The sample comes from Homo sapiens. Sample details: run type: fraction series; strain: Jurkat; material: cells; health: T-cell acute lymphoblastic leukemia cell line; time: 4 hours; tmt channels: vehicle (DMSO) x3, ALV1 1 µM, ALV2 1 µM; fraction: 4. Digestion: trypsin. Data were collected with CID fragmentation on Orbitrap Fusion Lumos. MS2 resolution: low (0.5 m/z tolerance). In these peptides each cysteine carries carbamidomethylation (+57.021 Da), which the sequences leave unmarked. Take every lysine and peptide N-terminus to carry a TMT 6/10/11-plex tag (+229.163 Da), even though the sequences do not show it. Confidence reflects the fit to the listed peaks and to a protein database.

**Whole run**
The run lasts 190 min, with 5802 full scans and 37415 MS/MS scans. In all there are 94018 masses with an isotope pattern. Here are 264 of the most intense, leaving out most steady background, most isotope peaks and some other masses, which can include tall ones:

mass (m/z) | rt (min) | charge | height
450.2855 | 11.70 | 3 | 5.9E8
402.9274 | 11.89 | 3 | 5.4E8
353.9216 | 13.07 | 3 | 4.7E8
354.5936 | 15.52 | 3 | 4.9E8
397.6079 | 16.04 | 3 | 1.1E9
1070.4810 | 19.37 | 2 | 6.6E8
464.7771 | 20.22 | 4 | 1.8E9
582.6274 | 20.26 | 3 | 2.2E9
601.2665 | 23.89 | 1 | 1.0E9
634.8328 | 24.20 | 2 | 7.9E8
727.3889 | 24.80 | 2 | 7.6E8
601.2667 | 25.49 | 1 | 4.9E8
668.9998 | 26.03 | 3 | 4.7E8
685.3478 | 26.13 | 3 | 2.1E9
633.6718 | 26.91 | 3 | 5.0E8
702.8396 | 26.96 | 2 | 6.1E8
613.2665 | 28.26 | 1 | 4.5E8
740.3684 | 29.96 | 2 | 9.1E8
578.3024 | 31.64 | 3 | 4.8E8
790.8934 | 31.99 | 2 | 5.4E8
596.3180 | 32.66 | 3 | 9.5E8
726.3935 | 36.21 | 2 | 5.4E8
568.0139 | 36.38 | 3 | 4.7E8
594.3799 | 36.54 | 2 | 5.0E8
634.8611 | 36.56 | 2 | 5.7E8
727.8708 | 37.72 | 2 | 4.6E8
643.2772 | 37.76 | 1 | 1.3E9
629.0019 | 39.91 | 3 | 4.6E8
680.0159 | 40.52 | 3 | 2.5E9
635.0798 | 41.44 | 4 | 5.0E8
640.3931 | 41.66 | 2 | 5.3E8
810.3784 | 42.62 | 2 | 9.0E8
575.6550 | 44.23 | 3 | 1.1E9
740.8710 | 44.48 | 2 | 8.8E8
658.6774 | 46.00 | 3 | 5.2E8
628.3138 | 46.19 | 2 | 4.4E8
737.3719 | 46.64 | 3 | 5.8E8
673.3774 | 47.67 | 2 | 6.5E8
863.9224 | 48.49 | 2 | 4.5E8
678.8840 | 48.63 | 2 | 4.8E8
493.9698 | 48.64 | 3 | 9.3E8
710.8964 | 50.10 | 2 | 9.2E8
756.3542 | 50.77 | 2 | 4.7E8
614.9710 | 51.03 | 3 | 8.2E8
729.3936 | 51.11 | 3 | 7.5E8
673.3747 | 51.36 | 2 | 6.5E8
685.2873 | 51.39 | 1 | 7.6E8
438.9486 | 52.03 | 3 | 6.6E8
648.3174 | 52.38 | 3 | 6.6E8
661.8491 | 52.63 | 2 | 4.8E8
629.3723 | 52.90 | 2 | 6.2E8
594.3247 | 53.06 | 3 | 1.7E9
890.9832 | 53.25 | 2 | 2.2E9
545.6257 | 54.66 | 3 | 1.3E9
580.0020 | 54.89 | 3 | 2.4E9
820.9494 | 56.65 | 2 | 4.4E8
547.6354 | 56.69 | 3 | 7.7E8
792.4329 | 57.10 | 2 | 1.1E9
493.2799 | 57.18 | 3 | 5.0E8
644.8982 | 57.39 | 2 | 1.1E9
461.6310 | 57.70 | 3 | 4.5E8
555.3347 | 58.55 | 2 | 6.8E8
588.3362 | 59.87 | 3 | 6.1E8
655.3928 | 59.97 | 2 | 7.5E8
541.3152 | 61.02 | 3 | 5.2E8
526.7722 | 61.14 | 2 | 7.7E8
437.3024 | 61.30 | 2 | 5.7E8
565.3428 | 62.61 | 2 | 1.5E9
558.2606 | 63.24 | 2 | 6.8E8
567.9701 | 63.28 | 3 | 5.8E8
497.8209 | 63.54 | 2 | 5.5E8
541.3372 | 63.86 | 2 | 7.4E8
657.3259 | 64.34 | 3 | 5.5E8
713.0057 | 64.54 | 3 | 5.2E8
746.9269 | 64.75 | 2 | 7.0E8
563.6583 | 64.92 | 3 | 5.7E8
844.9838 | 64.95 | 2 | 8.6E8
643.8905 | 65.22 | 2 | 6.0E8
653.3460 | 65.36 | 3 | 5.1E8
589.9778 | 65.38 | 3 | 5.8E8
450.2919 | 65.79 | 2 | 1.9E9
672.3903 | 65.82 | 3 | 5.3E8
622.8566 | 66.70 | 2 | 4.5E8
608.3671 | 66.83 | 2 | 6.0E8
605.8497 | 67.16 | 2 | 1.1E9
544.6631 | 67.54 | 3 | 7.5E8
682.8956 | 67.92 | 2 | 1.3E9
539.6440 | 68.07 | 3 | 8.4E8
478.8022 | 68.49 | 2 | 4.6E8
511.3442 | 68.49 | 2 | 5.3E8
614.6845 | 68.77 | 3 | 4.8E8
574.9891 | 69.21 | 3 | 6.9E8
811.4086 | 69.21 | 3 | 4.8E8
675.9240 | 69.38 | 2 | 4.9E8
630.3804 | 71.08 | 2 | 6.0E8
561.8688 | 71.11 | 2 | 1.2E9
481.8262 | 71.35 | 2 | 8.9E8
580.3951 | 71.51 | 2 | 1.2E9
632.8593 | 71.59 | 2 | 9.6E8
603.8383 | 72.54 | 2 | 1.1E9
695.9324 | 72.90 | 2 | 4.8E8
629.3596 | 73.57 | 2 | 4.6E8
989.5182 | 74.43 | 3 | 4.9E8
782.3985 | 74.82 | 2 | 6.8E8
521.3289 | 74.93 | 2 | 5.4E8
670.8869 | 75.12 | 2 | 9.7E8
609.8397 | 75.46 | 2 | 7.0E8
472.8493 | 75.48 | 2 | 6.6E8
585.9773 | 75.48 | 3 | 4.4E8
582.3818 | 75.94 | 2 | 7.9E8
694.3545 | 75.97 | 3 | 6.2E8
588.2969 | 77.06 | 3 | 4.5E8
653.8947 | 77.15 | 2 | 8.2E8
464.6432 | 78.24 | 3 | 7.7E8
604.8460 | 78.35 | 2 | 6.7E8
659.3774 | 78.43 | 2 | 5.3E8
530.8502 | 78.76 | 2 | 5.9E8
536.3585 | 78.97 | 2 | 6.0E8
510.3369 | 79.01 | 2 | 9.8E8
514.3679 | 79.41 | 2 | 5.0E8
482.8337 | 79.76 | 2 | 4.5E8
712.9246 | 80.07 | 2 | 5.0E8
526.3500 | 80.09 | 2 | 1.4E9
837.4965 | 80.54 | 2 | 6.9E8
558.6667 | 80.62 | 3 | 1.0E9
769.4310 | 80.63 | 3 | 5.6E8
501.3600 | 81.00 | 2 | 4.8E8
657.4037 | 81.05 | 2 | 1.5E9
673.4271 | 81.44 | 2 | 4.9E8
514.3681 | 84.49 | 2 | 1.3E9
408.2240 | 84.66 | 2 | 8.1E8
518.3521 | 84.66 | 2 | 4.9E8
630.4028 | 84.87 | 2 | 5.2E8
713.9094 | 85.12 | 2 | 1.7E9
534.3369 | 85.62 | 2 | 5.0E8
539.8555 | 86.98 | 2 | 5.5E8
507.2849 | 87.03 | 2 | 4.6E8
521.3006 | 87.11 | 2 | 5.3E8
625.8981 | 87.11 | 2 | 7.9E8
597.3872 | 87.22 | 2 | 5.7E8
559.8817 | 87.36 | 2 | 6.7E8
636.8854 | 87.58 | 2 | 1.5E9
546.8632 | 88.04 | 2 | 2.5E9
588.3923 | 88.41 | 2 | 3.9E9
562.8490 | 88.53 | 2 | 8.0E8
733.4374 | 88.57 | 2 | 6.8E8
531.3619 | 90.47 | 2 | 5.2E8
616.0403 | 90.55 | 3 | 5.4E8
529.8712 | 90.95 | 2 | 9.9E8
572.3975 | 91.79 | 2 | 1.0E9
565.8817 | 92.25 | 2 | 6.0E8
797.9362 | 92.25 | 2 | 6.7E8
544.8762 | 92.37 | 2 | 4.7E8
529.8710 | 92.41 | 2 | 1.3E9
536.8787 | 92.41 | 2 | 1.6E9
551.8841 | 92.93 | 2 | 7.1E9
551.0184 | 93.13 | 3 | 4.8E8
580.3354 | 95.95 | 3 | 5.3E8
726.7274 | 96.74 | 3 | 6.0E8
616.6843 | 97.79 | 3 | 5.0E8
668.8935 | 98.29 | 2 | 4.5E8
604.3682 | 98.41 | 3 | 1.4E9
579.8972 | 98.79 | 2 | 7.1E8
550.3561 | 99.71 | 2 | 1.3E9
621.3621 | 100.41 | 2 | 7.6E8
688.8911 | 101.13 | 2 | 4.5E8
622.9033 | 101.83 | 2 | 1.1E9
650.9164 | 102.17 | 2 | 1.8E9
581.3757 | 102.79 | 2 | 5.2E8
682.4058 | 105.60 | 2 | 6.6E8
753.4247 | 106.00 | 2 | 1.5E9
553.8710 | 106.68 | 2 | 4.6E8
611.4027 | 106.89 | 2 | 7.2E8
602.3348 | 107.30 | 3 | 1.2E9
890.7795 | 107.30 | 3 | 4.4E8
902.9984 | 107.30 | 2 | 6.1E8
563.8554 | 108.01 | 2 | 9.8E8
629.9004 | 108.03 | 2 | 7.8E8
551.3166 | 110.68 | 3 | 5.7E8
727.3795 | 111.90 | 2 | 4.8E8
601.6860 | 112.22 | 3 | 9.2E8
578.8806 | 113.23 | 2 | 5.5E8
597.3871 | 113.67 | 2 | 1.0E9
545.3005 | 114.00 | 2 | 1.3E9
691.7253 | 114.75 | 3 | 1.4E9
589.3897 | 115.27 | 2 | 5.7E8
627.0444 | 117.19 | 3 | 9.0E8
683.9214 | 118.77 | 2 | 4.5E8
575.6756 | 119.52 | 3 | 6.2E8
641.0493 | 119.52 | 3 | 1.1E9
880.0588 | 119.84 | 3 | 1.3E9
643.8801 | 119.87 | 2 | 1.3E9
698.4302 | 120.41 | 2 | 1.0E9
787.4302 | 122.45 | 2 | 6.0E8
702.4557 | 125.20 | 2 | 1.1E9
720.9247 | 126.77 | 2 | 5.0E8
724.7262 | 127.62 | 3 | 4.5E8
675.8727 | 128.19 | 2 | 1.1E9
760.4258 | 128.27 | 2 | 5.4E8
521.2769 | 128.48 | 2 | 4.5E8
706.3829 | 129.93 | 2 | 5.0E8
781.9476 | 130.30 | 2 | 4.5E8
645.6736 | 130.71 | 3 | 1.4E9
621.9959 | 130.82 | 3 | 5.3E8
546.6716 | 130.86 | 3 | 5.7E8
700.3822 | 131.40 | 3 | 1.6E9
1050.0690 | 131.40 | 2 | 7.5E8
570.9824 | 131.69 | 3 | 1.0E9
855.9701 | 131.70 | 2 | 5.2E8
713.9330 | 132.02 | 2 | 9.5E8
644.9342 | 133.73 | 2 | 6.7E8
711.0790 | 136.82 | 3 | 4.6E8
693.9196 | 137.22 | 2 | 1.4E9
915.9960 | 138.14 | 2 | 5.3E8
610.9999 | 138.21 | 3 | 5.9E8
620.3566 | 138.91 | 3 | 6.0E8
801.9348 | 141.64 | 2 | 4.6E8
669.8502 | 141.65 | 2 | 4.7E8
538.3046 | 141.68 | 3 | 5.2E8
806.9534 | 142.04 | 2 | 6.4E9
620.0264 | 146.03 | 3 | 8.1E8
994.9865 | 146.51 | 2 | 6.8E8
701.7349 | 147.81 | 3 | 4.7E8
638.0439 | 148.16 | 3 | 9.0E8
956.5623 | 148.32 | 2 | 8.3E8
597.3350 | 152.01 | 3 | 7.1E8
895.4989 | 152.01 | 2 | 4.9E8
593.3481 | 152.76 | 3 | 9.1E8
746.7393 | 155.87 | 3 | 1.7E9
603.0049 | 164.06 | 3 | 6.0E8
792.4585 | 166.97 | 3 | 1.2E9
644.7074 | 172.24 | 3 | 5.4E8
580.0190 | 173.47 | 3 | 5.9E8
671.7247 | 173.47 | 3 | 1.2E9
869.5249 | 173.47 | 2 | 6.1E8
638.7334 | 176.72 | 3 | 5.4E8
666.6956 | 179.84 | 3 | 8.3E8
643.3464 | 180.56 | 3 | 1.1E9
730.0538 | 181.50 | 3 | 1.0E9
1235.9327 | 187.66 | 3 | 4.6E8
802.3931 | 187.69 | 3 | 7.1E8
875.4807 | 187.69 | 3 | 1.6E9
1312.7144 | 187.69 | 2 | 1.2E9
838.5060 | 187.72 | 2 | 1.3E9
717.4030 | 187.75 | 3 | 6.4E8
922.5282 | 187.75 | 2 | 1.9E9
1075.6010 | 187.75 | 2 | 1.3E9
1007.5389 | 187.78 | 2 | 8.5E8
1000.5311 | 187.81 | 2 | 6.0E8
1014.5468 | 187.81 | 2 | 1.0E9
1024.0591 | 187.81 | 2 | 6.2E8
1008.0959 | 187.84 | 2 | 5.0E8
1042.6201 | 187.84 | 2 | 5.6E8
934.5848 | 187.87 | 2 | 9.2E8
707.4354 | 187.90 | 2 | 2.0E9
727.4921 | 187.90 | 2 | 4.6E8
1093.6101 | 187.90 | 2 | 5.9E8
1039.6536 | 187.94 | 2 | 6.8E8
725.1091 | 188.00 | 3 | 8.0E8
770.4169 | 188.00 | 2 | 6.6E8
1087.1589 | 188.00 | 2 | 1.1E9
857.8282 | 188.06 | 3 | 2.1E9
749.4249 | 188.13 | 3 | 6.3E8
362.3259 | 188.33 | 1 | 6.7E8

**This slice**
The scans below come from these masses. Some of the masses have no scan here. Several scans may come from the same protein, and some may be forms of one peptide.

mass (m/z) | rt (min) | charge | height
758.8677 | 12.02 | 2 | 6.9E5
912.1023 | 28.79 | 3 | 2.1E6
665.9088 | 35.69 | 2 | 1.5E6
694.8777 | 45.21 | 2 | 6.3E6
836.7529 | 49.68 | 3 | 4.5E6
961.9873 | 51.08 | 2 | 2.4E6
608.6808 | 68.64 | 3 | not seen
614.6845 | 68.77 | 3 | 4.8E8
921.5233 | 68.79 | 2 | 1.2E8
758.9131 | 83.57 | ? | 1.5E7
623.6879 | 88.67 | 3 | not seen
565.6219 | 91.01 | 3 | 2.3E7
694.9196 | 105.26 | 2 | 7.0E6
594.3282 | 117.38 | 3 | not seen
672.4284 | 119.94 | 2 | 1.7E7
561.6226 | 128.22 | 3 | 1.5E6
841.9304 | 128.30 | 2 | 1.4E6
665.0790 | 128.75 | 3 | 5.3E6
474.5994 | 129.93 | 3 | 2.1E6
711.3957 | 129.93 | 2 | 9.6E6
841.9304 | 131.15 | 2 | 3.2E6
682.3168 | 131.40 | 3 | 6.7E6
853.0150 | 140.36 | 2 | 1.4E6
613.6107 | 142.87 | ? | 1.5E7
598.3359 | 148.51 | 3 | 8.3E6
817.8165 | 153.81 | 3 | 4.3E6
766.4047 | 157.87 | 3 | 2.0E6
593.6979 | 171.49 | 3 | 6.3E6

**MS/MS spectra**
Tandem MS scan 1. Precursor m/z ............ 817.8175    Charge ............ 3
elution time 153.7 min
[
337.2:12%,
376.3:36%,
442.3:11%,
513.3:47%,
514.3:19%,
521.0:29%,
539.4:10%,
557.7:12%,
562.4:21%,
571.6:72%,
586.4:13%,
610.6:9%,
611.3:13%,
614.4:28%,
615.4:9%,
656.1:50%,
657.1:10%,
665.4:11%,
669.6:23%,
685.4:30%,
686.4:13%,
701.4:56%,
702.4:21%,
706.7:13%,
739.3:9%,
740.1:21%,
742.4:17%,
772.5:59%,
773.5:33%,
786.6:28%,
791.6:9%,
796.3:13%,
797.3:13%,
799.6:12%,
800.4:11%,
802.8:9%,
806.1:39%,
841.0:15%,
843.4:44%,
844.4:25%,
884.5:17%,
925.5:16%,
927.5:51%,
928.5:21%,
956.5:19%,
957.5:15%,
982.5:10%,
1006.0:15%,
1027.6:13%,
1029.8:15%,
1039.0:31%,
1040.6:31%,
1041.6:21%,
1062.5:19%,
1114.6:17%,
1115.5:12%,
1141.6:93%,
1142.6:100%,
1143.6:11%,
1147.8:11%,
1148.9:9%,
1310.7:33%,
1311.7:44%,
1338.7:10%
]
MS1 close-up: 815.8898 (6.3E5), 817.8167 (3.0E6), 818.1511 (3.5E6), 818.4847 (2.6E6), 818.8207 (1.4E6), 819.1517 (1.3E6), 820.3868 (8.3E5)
Peak assignments: 376.3 y1+, 442.3 b2+, 513.3 y2+, 514.3 y2+ isotope, 562.4 b10-H2O++, 571.6 b10++, 586.4 b4+, 614.4 y3+, 615.4 y3+ isotope, 656.1 y11++, 669.6 b12++, 685.4 b5+, 686.4 b5+ isotope, 701.4 y4+, 702.4 y4+ isotope, 706.7 y12++, 742.4 b6+, 772.5 y5+, 773.5 y5+ isotope, 799.6 b7+, 841.0 b16++, 843.4 y6+, 844.4 y6+ isotope, 884.5 y16++, 927.5 b8+, 928.5 b8+ isotope, 956.5 y7+, 957.5 y7+ isotope, 1027.6 y8+, 1039.0 b20++, 1040.6 b9+, 1041.6 b9+ isotope, 1114.6 y9+, 1115.5 y9+ isotope, 1141.6 b10+, 1310.7 y11+
Possible sequences:
1) VLGSVGGQLTPVSALAASTHK	very high, 99%

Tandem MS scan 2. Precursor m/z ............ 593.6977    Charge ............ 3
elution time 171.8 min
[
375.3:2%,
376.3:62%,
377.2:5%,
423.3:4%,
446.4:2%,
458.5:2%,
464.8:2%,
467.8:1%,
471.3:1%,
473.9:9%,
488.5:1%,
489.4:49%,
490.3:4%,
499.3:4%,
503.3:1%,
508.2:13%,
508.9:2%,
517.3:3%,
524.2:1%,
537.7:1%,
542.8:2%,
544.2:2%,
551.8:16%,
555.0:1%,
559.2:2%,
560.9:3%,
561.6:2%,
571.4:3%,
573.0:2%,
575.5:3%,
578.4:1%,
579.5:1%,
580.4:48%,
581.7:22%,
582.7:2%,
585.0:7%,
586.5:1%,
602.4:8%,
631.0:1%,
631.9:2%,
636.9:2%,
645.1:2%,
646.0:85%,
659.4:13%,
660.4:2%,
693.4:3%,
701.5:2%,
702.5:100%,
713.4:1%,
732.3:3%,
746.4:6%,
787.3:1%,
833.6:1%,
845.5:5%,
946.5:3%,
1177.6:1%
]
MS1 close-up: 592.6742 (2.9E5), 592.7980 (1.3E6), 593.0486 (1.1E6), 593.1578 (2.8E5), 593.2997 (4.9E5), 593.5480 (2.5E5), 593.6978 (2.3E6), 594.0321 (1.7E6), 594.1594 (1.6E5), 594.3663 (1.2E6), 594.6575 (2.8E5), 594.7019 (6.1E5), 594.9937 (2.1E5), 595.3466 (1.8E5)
Peak assignments: 376.3 y1+, 377.2 y1+ isotope, 423.3 b6++, 473.9 b7++, 489.4 y2+, 490.3 y2+ isotope, 508.2 b8-H2O++, 517.3 b8++, 551.8 b9-H2O++, 560.9 b9++, 580.4 b10-H2O++, 602.4 y3+, 636.9 b11-H2O++, 646.0 b11++, 659.4 y4+, 660.4 y4+ isotope, 693.4 b12-H2O++, 702.5 b12++, 732.3 b5+, 746.4 y5+, 845.5 b6+, 946.5 b7+, 1177.6 b10+
Possible sequences:
1) GANIFLTSSGLIK	very high, 99%

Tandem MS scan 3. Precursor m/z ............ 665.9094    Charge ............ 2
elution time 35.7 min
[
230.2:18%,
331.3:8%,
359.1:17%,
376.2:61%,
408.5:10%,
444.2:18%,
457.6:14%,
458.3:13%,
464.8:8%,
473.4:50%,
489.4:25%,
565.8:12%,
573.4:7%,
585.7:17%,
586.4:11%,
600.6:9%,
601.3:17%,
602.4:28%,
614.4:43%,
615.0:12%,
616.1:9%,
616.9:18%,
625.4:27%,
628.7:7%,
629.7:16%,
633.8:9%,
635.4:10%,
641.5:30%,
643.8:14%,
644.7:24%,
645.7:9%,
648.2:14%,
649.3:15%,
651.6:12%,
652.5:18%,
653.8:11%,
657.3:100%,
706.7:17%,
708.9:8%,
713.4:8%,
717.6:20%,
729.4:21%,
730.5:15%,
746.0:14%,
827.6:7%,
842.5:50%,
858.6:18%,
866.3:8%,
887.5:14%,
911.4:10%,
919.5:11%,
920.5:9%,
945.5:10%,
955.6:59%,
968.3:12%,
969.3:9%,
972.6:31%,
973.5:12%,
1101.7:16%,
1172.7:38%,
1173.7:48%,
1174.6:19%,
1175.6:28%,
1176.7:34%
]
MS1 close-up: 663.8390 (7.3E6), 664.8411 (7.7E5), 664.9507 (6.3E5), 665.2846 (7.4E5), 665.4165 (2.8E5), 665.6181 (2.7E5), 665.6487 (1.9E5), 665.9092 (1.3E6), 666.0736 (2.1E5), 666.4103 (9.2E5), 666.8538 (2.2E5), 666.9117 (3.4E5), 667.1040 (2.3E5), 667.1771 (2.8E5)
Peak assignments: 331.3 a1+, 359.1 b1+, 376.2 y1+, 473.4 b2+, 489.4 y2+, 573.4 a3+, 601.3 b3+, 602.4 y3+, 657.3 p-H2O++, 713.4 y4-NH3+, 729.4 b4+, 730.5 y4+, 842.5 b5+, 858.6 y5+, 955.6 b6+, 972.6 y6+, 973.5 y6+ isotope
Possible sequences:
1) ENQQLIK	very high, 99%

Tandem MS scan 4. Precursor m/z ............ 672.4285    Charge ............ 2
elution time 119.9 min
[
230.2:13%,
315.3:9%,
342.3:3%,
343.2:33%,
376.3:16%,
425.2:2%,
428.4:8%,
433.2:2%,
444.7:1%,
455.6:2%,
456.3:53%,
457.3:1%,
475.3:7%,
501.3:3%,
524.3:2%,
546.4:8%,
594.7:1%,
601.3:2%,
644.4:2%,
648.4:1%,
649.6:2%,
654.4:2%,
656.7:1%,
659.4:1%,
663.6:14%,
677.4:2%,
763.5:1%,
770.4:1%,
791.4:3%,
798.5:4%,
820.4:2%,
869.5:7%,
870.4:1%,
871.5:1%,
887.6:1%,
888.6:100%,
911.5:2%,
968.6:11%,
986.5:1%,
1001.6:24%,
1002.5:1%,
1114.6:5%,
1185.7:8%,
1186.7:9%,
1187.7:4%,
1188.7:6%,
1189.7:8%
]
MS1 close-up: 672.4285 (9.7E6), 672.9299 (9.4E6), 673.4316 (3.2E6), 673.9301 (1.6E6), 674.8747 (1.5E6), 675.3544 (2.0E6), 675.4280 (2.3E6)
Peak assignments: 315.3 a1+, 343.2 b1+, 376.3 y1+, 428.4 a2+, 456.3 b2+, 475.3 y2+, 501.3 y7++, 546.4 y3+, 663.6 p-H2O++, 791.4 y5+, 798.5 b5+, 869.5 b6+, 870.4 b6+ isotope, 888.6 y6+, 968.6 b7+, 1001.6 y7+, 1002.5 y7+ isotope
Possible sequences:
1) LLPNMAVK	very high, 99%

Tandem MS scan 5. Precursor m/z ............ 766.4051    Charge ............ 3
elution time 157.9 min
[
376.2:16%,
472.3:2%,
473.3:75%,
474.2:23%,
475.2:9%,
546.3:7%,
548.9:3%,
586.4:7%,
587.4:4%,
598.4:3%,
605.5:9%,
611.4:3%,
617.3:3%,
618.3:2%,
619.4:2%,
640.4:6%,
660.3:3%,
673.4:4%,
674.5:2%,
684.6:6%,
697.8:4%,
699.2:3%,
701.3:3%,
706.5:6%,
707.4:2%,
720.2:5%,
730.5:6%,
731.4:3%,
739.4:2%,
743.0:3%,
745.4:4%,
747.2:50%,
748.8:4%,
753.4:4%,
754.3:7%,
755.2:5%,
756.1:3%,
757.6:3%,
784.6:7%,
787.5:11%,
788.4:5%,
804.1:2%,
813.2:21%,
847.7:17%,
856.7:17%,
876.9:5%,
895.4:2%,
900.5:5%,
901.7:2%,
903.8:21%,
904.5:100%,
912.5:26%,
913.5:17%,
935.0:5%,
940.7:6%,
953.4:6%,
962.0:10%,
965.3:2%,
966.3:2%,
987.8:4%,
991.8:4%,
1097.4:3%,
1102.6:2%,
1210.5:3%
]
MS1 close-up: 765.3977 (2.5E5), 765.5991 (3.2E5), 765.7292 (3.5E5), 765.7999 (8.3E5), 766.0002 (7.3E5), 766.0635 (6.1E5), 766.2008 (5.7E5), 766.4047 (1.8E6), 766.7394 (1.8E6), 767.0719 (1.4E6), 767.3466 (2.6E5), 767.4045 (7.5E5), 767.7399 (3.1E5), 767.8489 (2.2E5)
Peak assignments: 376.2 y1+, 473.3 y2+, 474.2 y2+ isotope, 586.4 y3+, 587.4 y3+ isotope, 605.5 b8++, 673.4 y4+, 674.5 y4+ isotope, 730.5 y5+, 747.2 b11-H2O++, 787.5 y6+, 788.4 y6+ isotope, 813.2 b13++, 847.7 b14-H2O++, 856.7 b14++, 903.8 b15-H2O++
Possible sequences:
1) NVQCSFMLDSVGGSLPK	very high, 99%

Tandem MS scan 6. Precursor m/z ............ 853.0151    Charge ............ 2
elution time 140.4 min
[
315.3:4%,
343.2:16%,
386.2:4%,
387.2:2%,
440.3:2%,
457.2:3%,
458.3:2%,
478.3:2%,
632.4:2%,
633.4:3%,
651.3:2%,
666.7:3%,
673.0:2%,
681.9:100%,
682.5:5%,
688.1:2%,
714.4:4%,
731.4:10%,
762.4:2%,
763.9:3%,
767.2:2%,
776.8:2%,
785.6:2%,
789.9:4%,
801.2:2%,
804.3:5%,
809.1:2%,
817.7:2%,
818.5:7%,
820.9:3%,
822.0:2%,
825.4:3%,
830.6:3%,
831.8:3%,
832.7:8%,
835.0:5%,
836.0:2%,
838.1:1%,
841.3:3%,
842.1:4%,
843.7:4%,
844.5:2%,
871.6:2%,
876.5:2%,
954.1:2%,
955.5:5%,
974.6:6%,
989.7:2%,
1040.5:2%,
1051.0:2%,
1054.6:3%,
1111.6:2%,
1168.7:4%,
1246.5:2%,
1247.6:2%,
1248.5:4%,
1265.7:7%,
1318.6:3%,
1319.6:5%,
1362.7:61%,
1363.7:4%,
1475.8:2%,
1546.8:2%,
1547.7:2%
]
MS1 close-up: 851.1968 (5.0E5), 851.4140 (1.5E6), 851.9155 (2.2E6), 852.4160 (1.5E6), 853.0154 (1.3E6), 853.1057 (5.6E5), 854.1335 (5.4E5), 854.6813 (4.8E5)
Peak assignments: 315.3 a1+, 343.2 b1+, 440.3 b2+, 651.3 b5+, 681.9 y14++, 714.4 y7-NH3+, 731.4 y7+, 974.6 b8+, 1054.6 y10+, 1168.7 y12+, 1265.7 y13+, 1362.7 y14+, 1363.7 y14+ isotope
Possible sequences:
1) LPPGGPLLPSASLTR	very high, 99%

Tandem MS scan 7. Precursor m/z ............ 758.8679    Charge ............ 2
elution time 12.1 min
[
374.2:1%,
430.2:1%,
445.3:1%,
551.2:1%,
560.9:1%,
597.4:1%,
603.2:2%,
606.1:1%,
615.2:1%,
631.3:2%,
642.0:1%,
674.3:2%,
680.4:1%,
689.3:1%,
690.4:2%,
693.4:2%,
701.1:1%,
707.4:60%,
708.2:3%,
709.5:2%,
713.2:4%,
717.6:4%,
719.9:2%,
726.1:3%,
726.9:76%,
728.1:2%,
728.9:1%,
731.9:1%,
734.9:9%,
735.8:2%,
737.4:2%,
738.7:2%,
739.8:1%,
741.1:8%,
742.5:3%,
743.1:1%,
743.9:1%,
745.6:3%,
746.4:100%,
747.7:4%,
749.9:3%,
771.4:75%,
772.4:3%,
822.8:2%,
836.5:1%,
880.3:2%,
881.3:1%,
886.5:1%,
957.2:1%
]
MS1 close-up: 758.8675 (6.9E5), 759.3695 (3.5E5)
Peak assignments: 746.4 b6+, 749.9 p-H2O++, 771.4 y7+, 772.4 y7+ isotope
Possible sequences:
1) SGAGEDPPM(ox)PASR	very high, 98%

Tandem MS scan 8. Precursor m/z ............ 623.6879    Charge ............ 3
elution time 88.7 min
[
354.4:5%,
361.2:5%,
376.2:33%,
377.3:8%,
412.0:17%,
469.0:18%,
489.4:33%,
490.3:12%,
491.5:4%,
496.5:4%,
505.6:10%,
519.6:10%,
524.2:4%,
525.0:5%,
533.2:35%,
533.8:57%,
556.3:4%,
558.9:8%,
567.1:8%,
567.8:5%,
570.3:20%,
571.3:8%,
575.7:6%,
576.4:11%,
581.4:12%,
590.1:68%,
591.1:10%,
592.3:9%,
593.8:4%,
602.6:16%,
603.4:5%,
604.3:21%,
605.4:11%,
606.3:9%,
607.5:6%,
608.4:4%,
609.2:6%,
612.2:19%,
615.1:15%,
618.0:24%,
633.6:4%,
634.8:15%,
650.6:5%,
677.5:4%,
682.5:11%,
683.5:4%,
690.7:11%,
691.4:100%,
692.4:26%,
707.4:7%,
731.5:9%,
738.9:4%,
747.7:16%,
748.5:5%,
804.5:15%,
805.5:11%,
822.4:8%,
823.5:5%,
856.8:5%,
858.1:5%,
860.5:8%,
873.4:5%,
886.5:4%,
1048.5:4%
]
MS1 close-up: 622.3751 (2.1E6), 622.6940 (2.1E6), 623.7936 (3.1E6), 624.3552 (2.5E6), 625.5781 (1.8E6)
Peak assignments: 376.2 y1+, 377.3 y1+ isotope, 412.0 b5++, 469.0 b6++, 489.4 y2+, 490.3 y2+ isotope, 533.2 b7++, 570.3 b3+, 571.3 b3+ isotope, 590.1 b8++, 604.3 y3+, 605.4 y3+ isotope, 618.0 p-H2O+++, 650.6 y9++, 690.7 b10++, 691.4 y4+, 692.4 y4+ isotope, 707.4 b4+, 747.7 b11++, 804.5 y5+, 822.4 b5+, 823.5 b5+ isotope, 1048.5 b7-NH3+
Possible sequences:
1) NLLHDNELSDLK	very high, 99%

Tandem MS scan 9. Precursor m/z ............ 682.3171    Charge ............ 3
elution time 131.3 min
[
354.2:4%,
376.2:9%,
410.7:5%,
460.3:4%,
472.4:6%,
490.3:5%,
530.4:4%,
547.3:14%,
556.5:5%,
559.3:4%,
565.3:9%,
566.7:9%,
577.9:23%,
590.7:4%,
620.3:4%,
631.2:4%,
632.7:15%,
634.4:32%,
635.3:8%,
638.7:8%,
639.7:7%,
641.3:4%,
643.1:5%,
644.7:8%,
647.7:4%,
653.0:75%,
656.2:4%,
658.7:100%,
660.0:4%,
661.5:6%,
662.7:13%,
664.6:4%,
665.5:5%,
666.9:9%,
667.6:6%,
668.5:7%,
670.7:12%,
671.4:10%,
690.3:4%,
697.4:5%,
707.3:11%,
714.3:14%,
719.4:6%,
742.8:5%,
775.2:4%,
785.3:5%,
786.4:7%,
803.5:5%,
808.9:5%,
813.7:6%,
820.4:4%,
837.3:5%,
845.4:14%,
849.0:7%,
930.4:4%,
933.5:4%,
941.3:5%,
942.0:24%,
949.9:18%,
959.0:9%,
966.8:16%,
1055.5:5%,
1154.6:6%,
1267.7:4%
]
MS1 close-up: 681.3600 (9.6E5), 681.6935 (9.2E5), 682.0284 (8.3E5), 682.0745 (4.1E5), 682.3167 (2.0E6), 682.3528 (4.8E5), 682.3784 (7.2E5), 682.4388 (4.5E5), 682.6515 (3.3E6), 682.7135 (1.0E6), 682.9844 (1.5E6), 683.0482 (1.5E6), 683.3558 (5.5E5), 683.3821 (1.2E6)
Peak assignments: none
Possible sequences: unidentified

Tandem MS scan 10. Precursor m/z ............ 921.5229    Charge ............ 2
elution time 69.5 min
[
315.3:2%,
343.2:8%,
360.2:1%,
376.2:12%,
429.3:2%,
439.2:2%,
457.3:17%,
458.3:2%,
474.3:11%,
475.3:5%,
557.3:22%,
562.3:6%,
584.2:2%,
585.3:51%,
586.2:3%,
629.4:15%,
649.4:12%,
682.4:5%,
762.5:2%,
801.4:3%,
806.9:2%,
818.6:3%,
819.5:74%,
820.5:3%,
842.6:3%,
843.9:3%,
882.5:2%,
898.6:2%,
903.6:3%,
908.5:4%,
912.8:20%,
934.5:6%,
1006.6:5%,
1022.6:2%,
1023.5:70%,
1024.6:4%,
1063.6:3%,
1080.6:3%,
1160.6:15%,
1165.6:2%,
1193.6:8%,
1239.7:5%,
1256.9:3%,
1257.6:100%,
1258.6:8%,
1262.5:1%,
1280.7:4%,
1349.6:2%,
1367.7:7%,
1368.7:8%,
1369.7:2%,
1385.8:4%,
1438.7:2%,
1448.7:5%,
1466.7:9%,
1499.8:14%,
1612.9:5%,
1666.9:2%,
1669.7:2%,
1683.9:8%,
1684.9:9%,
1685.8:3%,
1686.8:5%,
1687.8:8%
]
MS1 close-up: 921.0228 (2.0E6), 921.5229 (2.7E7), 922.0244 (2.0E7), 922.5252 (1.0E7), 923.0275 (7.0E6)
Peak assignments: 315.3 a1+, 343.2 b1+, 376.2 y1+, 429.3 a2+, 439.2 b2-H2O+, 457.3 b2+, 475.3 y2+, 557.3 a3+, 562.3 y3+, 585.3 b3+, 586.2 b3+ isotope, 629.4 y10++, 649.4 y4+, 682.4 b4+, 801.4 y6-H2O+, 819.5 y6+, 820.5 y6+ isotope, 908.5 b6+, 934.5 y7+, 1006.6 b7-NH3+, 1023.5 b7+, 1024.6 b7+ isotope, 1080.6 b8+, 1160.6 y9+, 1193.6 b9+, 1239.7 y10-H2O+, 1257.6 y10+, 1258.6 y10+ isotope, 1280.7 b10+, 1349.6 b11-H2O+, 1368.7 y11-NH3+, 1369.7 y11-NH3+ isotope, 1385.8 y11+, 1438.7 a12+, 1448.7 b12-H2O+, 1466.7 b12+, 1499.8 y12+
Possible sequences:
1) LNQPPEDGISSVK	very high, 99%

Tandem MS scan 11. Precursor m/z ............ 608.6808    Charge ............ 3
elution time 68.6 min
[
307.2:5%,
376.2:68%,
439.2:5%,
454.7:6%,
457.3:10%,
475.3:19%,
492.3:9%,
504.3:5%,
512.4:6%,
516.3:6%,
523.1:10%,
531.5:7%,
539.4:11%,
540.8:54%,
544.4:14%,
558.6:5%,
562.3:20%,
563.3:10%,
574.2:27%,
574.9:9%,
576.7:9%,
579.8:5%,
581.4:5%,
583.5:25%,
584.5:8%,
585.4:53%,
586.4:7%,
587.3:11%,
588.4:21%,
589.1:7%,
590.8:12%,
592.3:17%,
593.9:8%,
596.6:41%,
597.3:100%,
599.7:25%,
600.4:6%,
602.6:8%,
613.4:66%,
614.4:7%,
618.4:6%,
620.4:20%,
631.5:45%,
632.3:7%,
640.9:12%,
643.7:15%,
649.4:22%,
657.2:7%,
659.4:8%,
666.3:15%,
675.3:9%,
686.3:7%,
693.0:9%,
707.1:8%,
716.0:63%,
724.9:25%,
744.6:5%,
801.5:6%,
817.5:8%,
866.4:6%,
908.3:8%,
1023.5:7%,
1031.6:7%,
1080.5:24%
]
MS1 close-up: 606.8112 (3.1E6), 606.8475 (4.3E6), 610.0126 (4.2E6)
Relative to scan 10, the neutral mass is about 18.01 Da lighter. The peaks in common include that scan's b2+, b3+, b6+, b7+, b8+, y1+ and y2+. Moved by the same mass, divided by the ion's charge: that scan's y3+ to 544.4, y4+ to 631.5, y6+ to 801.5, y10++ to 620.4.
Peak assignments: 376.2 y1+, 439.2 b2-H2O+, 454.7 b6++, 457.3 b2+, 475.3 y2+, 512.4 b7++, 540.8 b8++, 544.4 y3+, 585.4 b3+, 586.4 b3+ isotope, 588.4 b9-H2O++, 597.3 b9++, 613.4 y4-H2O+, 620.4 y10++, 631.5 y4+, 640.9 b10++, 666.3 b11-H2O++, 675.3 b11++ or y11-H2O++, 716.0 b12-H2O++, 724.9 b12++, 744.6 y5+, 801.5 y6+, 908.3 b6+, 1023.5 b7+, 1080.5 b8+
Possible sequences:
1) LNQPPEDGISS(-h2o)VK	low, 60%
2) LNQPPEDGIS(-h2o)SVK	very low, 25%
The doubt is over which residue is modified.

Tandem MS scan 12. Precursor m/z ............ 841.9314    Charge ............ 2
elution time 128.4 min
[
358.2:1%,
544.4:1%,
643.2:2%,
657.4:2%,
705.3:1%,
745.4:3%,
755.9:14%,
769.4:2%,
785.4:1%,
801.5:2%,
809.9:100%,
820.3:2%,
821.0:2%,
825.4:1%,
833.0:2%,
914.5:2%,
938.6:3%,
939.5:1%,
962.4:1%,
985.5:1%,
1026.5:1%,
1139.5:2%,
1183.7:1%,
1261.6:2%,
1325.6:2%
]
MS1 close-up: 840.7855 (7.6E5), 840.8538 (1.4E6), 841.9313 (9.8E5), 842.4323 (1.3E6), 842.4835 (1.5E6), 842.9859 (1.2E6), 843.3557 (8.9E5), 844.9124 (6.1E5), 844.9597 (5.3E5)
Peak assignments: 358.2 b1+, 657.4 b3+, 785.4 b4+, 833.0 p-H2O++, 914.5 b5+, 985.5 b6+
Possible sequences:
1) QWLQEAM(ox)SAAFR	high, 90%

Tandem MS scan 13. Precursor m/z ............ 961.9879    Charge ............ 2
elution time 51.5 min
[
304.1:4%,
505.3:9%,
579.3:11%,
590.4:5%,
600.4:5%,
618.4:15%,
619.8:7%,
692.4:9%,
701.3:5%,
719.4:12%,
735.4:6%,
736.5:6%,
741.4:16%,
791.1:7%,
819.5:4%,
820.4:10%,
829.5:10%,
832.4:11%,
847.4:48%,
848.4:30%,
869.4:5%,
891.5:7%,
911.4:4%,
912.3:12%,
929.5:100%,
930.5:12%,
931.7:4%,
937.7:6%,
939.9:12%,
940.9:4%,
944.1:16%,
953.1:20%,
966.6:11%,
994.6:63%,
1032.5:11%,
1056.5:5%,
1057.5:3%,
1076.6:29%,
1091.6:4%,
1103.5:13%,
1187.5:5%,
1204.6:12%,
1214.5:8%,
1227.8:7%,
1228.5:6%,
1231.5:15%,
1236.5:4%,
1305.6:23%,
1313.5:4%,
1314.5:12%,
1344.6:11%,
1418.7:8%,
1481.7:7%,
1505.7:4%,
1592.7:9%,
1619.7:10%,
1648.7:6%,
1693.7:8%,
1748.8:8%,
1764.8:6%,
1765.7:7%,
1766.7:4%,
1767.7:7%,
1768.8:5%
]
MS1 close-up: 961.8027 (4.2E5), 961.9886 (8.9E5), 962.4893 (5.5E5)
Peak assignments: 304.1 y2+, 505.3 b3+, 590.4 a4+, 600.4 b4-H2O+, 618.4 b4+, 719.4 b5+, 735.4 y6+, 819.5 a6+, 829.5 b6-H2O+, 832.4 y7+, 847.4 b6+, 848.4 b6+ isotope, 911.4 y8-H2O+, 929.5 y8+, 930.5 y8+ isotope, 953.1 p-H2O++, 966.6 a7+, 994.6 b7+, 1076.6 y9+, 1091.6 b8+, 1187.5 y10-NH3+, 1204.6 y10+, 1305.6 y11+, 1418.7 y12+, 1505.7 y13+, 1592.7 y14+, 1619.7 b13+, 1748.8 b14+
Possible sequences:
1) TSSLTQFPPSQSEER	very high, 99%

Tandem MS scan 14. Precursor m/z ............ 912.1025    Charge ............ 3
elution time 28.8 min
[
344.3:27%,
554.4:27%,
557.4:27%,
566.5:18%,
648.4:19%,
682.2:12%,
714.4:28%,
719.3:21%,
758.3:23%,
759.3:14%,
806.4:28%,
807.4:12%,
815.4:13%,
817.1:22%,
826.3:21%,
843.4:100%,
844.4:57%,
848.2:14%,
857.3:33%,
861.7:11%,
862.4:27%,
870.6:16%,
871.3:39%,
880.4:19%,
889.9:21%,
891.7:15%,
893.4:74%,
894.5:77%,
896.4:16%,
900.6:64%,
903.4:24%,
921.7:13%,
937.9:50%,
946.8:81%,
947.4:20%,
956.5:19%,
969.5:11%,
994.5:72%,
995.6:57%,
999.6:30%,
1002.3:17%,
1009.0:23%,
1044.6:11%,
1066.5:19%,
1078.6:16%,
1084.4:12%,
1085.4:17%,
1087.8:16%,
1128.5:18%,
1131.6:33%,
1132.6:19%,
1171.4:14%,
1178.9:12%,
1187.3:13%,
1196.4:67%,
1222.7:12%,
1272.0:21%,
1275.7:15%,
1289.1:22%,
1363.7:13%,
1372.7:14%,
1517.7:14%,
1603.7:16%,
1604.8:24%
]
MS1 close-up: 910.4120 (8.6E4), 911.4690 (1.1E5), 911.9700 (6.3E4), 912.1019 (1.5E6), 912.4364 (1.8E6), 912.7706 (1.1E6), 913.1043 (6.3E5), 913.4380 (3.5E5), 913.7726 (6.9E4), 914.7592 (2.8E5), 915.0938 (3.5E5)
Peak assignments: 344.3 b1+, 554.4 b3+, 566.5 y11++, 648.4 y6+, 682.2 y14++, 714.4 b4+, 719.3 y7+, 806.4 y8+, 807.4 y8+ isotope, 815.4 a5+, 817.1 y18-H2O++, 826.3 y18++ or b5-NH3+, 843.4 b5+, 844.4 b5+ isotope, 871.3 b16++, 893.4 y9+, 921.7 b17++, 946.8 y21++, 969.5 a7+, 994.5 y10+, 995.6 y10+ isotope, 999.6 b19-H2O++, 1066.5 b8-H2O+, 1078.6 b21-H2O++, 1084.4 b8+, 1087.8 b21++, 1131.6 y11+, 1132.6 y11+ isotope, 1196.4 y25++, 1275.7 y13+, 1372.7 b12+, 1603.7 b15+
Possible sequences:
1) NPLCEPGSSGGSSGSHTSSASVTSVR	very high, 99%

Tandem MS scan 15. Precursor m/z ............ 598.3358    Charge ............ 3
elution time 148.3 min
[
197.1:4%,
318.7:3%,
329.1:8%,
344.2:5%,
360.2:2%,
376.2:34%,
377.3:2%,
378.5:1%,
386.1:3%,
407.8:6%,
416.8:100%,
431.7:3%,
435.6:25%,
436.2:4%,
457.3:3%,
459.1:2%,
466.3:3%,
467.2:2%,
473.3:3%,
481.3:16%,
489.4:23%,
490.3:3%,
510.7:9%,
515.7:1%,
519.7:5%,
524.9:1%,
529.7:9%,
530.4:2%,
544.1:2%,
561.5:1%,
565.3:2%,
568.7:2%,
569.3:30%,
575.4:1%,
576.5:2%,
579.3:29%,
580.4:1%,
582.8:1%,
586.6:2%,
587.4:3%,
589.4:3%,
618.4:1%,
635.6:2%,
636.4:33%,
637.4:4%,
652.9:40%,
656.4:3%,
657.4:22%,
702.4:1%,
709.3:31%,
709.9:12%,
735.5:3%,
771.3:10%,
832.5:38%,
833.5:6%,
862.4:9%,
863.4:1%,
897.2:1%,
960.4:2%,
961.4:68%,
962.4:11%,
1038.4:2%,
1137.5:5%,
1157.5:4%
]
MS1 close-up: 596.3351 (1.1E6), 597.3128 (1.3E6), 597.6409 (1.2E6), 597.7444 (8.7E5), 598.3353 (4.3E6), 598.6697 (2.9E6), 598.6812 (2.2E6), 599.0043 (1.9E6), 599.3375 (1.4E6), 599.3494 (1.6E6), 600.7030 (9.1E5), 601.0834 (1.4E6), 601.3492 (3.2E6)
Peak assignments: 318.7 y3++, 376.2 y1+, 377.3 y1+ isotope, 416.8 y5++, 431.7 b5++, 466.3 y6++, 481.3 b6++, 489.4 y2+, 490.3 y2+ isotope, 529.7 b7++, 569.3 b3-H2O+, 579.3 b8++, 587.4 b3+, 636.4 y3+, 637.4 y3+ isotope, 652.9 b9++, 702.4 b4+, 709.3 b10++, 735.5 y4+, 832.5 y5+, 833.5 y5+ isotope, 862.4 b5+, 863.4 b5+ isotope, 961.4 b6+, 962.4 b6+ isotope, 1157.5 b8+
Possible sequences:
1) EVEDCVPVFLK	very high, 99%

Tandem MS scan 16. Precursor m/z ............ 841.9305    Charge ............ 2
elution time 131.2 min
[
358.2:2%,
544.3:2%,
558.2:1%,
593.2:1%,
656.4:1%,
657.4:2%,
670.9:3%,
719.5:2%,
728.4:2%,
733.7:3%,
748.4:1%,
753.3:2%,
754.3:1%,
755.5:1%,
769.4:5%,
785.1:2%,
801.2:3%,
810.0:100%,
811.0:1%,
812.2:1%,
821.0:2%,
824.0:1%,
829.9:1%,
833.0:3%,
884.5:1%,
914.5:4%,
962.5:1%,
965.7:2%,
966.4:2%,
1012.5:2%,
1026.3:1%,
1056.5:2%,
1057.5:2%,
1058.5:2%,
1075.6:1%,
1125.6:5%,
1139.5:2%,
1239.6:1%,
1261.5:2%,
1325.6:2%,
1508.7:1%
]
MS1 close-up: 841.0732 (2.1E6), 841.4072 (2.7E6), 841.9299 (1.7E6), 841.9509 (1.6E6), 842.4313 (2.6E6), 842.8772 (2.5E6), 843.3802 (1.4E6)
Peak assignments: 657.4 b3+, 769.4 y7+, 833.0 p-H2O++, 914.5 b5+
Possible sequences:
1) QWLQEAM(ox)SAAFR	high, 90%

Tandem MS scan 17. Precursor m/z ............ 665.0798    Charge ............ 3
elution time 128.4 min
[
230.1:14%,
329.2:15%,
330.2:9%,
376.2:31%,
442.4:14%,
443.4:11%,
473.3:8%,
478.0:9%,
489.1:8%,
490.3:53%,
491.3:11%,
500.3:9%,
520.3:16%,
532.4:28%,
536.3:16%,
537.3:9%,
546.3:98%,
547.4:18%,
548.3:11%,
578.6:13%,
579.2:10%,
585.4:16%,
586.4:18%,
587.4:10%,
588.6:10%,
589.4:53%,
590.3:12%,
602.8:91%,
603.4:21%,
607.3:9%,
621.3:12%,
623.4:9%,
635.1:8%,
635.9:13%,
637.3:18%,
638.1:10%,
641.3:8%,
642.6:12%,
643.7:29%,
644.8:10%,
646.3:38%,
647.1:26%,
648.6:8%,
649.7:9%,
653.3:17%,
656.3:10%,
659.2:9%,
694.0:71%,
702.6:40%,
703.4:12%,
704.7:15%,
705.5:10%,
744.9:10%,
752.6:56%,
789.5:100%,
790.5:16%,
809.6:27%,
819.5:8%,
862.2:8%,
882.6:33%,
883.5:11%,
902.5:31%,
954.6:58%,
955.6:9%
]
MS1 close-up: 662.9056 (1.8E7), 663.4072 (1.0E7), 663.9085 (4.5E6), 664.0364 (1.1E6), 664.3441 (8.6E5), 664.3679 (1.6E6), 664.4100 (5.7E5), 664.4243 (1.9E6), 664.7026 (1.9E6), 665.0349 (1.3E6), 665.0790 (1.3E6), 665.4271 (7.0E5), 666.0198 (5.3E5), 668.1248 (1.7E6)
Peak assignments: 376.2 y1+, 442.4 b7++, 473.3 y2-NH3+, 478.0 b8++, 490.3 y2+, 491.3 y2+ isotope, 520.3 y7++, 546.3 b9++, 589.4 y3+, 590.3 y3+ isotope, 602.8 b10++, 646.3 b11++, 659.2 p-H2O+++, 694.0 b12-H2O++, 702.6 y4+ or b12++, 752.6 b13++, 789.5 y5+, 790.5 y5+ isotope, 809.6 b14++, 902.5 y6+, 954.6 b8+, 955.6 b8+ isotope
Possible sequences:
1) SITAPLAAHISLVNK	very high, 99%

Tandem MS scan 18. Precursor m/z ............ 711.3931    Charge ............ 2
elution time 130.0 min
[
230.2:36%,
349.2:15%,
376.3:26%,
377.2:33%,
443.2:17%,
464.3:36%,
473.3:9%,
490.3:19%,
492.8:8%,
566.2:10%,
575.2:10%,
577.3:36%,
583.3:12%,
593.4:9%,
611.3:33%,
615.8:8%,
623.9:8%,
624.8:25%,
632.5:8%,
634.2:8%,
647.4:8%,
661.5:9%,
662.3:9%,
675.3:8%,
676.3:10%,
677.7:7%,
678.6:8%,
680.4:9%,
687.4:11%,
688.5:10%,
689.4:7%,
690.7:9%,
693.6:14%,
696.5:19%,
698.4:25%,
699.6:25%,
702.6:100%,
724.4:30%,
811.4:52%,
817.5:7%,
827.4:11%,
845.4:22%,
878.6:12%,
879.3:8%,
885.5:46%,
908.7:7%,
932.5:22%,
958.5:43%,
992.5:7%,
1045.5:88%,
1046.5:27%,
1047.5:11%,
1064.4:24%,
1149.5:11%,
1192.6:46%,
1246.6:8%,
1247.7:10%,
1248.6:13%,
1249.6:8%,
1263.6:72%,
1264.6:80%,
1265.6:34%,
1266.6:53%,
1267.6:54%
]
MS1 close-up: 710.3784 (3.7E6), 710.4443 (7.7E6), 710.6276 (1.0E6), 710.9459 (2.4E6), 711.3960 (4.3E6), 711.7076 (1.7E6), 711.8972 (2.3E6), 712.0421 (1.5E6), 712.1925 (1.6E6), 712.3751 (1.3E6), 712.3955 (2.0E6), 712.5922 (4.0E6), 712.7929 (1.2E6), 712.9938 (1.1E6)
Peak assignments: 349.2 a1+, 376.3 y1+, 377.2 b1+, 464.3 b2+, 473.3 y2-NH3+, 490.3 y2+, 577.3 y3+, 583.3 a3+, 593.4 b3-H2O+, 611.3 b3+, 680.4 b4-H2O+, 698.4 b4+, 702.6 p-H2O++, 724.4 y4+, 811.4 y5+, 817.5 a5+, 827.4 b5-H2O+, 845.4 b5+, 932.5 b6+, 958.5 y6+, 1045.5 y7+
Possible sequences:
1) FSFSFSNK	very high, 99%

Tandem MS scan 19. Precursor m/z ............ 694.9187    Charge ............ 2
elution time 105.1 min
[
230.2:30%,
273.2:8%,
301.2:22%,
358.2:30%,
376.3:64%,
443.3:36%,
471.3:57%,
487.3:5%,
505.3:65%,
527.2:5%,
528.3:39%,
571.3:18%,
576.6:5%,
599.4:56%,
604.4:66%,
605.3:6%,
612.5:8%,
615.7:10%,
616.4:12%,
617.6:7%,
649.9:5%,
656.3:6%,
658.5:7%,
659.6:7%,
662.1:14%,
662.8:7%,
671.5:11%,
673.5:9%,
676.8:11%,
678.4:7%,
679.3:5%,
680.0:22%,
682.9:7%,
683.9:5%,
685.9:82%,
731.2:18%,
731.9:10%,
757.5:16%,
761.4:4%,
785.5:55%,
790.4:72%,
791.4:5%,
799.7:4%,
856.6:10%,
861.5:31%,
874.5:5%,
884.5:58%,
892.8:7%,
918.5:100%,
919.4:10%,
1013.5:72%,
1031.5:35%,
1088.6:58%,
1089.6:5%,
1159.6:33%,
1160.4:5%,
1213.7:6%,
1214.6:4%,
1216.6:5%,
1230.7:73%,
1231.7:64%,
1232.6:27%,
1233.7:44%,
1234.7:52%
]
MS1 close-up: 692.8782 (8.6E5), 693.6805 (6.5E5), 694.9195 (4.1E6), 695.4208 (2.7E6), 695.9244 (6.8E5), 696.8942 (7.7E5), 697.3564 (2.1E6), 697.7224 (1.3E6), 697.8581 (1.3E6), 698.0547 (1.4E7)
Peak assignments: 273.2 a1+, 301.2 b1+, 358.2 b2+, 376.3 y1+, 443.3 a3+, 471.3 b3+, 487.3 y2-H2O+, 505.3 y2+, 528.3 b4+, 571.3 a5+, 599.4 b5+, 604.4 y3+, 605.3 y3+ isotope, 685.9 p-H2O++, 757.5 a6+, 785.5 b6+, 790.4 y4+, 791.4 y4+ isotope, 856.6 a7+, 861.5 y5+, 884.5 b7+, 918.5 y6+, 919.4 y6+ isotope, 1013.5 b8+, 1031.5 y7+, 1088.6 y8+, 1089.6 y8+ isotope
Possible sequences:
1) AGLGAWVEK	very high, 99%

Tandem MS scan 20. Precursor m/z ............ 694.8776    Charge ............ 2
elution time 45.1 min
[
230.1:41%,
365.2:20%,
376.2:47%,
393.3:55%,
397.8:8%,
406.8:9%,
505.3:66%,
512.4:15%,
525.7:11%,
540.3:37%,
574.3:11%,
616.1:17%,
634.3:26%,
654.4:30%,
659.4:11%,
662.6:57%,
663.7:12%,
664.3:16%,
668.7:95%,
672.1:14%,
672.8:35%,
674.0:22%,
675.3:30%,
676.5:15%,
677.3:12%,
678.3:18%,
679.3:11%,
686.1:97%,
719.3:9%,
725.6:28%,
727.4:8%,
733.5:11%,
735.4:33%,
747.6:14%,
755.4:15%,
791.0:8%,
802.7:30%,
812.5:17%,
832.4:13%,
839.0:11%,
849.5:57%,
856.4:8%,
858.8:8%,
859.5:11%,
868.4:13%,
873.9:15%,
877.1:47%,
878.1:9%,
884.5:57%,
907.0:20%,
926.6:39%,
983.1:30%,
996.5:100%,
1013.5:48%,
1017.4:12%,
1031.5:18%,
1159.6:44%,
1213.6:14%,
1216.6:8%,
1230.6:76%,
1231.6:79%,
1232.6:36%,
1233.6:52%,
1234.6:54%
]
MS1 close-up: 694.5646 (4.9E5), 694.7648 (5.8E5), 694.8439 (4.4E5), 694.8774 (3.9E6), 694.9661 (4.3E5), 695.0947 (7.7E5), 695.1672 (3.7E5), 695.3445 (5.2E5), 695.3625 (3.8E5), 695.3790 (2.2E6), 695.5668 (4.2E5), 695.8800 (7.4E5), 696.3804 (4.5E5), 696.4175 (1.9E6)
Peak assignments: 365.2 a1+, 376.2 y1+, 393.3 b1+, 505.3 y2+, 512.4 a2+, 540.3 b2+, 634.3 y3+, 654.4 b3+, 686.1 p-H2O++, 727.4 a4+, 735.4 y4+, 755.4 b4+, 849.5 y5+, 884.5 b5+, 996.5 y6+, 1013.5 b6+
Possible sequences:
1) YFNTEEK	very high, 99%

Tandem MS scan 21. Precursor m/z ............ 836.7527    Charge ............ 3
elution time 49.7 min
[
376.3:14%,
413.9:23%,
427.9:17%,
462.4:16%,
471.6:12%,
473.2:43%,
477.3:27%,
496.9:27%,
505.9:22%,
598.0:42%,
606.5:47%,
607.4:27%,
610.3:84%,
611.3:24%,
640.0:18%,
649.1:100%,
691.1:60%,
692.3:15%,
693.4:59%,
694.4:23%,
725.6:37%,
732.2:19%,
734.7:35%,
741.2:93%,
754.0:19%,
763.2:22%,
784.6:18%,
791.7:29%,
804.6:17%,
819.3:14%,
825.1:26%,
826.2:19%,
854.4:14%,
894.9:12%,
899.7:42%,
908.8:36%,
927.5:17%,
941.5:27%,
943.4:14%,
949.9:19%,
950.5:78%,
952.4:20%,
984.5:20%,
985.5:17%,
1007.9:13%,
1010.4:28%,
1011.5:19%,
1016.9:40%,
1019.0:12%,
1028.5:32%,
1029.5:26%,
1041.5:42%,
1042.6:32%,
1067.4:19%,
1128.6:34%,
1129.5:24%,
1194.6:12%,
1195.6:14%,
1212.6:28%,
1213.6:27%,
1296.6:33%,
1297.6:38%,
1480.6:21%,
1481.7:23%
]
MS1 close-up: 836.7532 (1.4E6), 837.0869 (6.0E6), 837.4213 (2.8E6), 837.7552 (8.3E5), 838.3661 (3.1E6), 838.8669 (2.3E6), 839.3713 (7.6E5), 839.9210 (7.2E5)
Peak assignments: 376.3 y1+, 427.9 b6++, 473.2 b3+, 477.3 y2+, 598.0 b10-H2O++, 606.5 y3+ or b10++, 610.3 b4+, 611.3 b4+ isotope, 649.1 y11++, 691.1 b12++, 693.4 y4+, 694.4 y4+ isotope, 734.7 b13++, 741.2 y13++, 754.0 b14-H2O++, 763.2 b14++, 784.6 y14++, 791.7 b15++, 854.4 b6+, 908.8 b17++, 927.5 y6+, 941.5 b7+, 949.9 y17++, 952.4 b18++, 984.5 y7+, 1010.4 b8-H2O+, 1011.5 b8-H2O+ isotope, 1016.9 b19++, 1028.5 b8+, 1029.5 b8+ isotope, 1041.5 y8+, 1042.6 y8+ isotope, 1128.6 y9+, 1129.5 y9+ isotope, 1194.6 b10-H2O+, 1212.6 b10+, 1296.6 y11+, 1480.6 y13+, 1481.7 y13+ isotope
Possible sequences:
1) AGDHPFSSPSPASGGSFSETK	very high, 99%

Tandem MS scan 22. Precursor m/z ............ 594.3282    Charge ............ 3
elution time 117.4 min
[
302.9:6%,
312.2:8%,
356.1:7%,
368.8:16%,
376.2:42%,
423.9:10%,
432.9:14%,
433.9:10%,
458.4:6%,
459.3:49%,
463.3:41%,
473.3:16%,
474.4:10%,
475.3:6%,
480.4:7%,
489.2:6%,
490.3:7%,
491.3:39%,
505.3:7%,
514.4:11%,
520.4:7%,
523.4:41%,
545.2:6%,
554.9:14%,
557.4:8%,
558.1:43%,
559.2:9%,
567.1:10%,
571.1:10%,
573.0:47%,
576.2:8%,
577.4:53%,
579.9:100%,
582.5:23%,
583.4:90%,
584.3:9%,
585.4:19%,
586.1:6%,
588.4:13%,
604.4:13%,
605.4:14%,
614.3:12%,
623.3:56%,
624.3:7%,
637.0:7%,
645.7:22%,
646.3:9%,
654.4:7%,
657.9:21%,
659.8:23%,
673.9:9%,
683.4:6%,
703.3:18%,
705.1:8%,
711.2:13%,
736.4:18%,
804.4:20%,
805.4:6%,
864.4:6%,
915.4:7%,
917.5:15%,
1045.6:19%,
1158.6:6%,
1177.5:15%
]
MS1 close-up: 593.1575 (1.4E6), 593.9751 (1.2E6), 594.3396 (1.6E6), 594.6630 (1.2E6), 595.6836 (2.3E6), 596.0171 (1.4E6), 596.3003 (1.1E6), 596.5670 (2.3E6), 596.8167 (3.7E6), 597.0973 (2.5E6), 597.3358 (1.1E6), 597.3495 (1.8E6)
Peak assignments: 312.2 y3++, 368.8 y4++, 376.2 y1+, 423.9 y5-H2O++, 432.9 y5++, 459.3 b6++, 463.3 y2+, 480.4 y6-H2O++, 489.2 y6++, 514.4 b7-H2O++, 523.4 b7++, 554.9 y7++, 579.9 b8++, 588.4 p-H2O+++, 605.4 y3-H2O+, 623.3 y3+, 624.3 y3+ isotope, 659.8 b9++, 703.3 b10++ or y10-H2O++, 736.4 y4+, 804.4 b5+, 805.4 b5+ isotope, 864.4 y5+, 917.5 b6+, 1045.6 b7+, 1158.6 b8+
Possible sequences:
1) QLDSMIQLCSK	very high, 99%

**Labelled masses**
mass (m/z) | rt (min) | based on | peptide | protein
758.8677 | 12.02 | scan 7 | SGAGEDPPM(ox)PASR | TACC3
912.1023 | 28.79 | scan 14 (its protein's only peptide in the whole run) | NPLCEPGSSGGSSGSHTSSASVTSVR | TMEM39B (rests on one peptide)
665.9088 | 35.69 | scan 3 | ENQQLIK | TACC3
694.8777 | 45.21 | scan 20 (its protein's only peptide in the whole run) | YFNTEEK | RAD51B (rests on one peptide)
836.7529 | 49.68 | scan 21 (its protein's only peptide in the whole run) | AGDHPFSSPSPASGGSFSETK | DCLRE1A (rests on one peptide)
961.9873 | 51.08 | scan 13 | TSSLTQFPPSQSEER | RANBP3
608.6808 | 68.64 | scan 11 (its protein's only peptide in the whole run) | LNQPPEDGISS(-h2o)VK (site uncertain) | BUB3 (rests on one peptide)
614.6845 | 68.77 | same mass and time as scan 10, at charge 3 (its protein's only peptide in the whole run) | LNQPPEDGISSVK | BUB3 (rests on one peptide)
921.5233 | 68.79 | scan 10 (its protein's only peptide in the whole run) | LNQPPEDGISSVK | BUB3 (rests on one peptide)
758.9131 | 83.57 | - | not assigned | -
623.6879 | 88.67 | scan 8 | NLLHDNELSDLK | BARD1
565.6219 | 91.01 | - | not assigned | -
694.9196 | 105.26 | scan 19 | AGLGAWVEK | ADARB1
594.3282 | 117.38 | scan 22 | QLDSMIQLCSK | BARD1
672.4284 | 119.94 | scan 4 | LLPNMAVK | BARD1
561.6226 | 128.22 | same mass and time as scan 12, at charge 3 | QWLQEAM(ox)SAAFR | HSPBP1
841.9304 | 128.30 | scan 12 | QWLQEAM(ox)SAAFR | HSPBP1
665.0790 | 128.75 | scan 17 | SITAPLAAHISLVNK | TUBGCP6
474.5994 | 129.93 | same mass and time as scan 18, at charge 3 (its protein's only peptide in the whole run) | FSFSFSNK | PHF2 (rests on one peptide)
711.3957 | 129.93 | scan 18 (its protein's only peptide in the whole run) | FSFSFSNK | PHF2 (rests on one peptide)
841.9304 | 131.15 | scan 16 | QWLQEAM(ox)SAAFR | HSPBP1
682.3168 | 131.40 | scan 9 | not assigned | -
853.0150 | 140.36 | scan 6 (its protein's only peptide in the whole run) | LPPGGPLLPSASLTR | CRTC1 (rests on one peptide)
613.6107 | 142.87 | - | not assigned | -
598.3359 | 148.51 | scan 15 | EVEDCVPVFLK | TUBGCP6
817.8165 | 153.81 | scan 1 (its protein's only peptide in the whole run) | VLGSVGGQLTPVSALAASTHK | TECPR2 (rests on one peptide)
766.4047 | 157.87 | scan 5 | NVQCSFMLDSVGGSLPK | MAP3K4
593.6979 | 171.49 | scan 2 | GANIFLTSSGLIK | MAP3K4

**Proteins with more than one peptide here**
- Scans 2 and 5: 2 peptides of Mitogen-activated protein kinase kinase kinase 4 (MAP3K4, Q9Y6R4). These scans cover residues 160-176 and 1466-1478 of its 1608 residues.
- Scans 3 and 7: 2 peptides of Transforming acidic coiled-coil-containing protein 3 (TACC3, Q9Y6A5). These scans cover residues 101-107 and 388-400 of its 838 residues.
- Scans 4, 8 and 22: 3 peptides of BRCA1-associated RING domain protein 1 (BARD1, Q99728). These scans cover residues 100-110, 113-124 and 416-423 of its 777 residues.
- Scans 15 and 17: 2 peptides of Gamma-tubulin complex component 6 (TUBGCP6, Q96RT7). These scans cover residues 579-589 and 1487-1501 of its 1819 residues.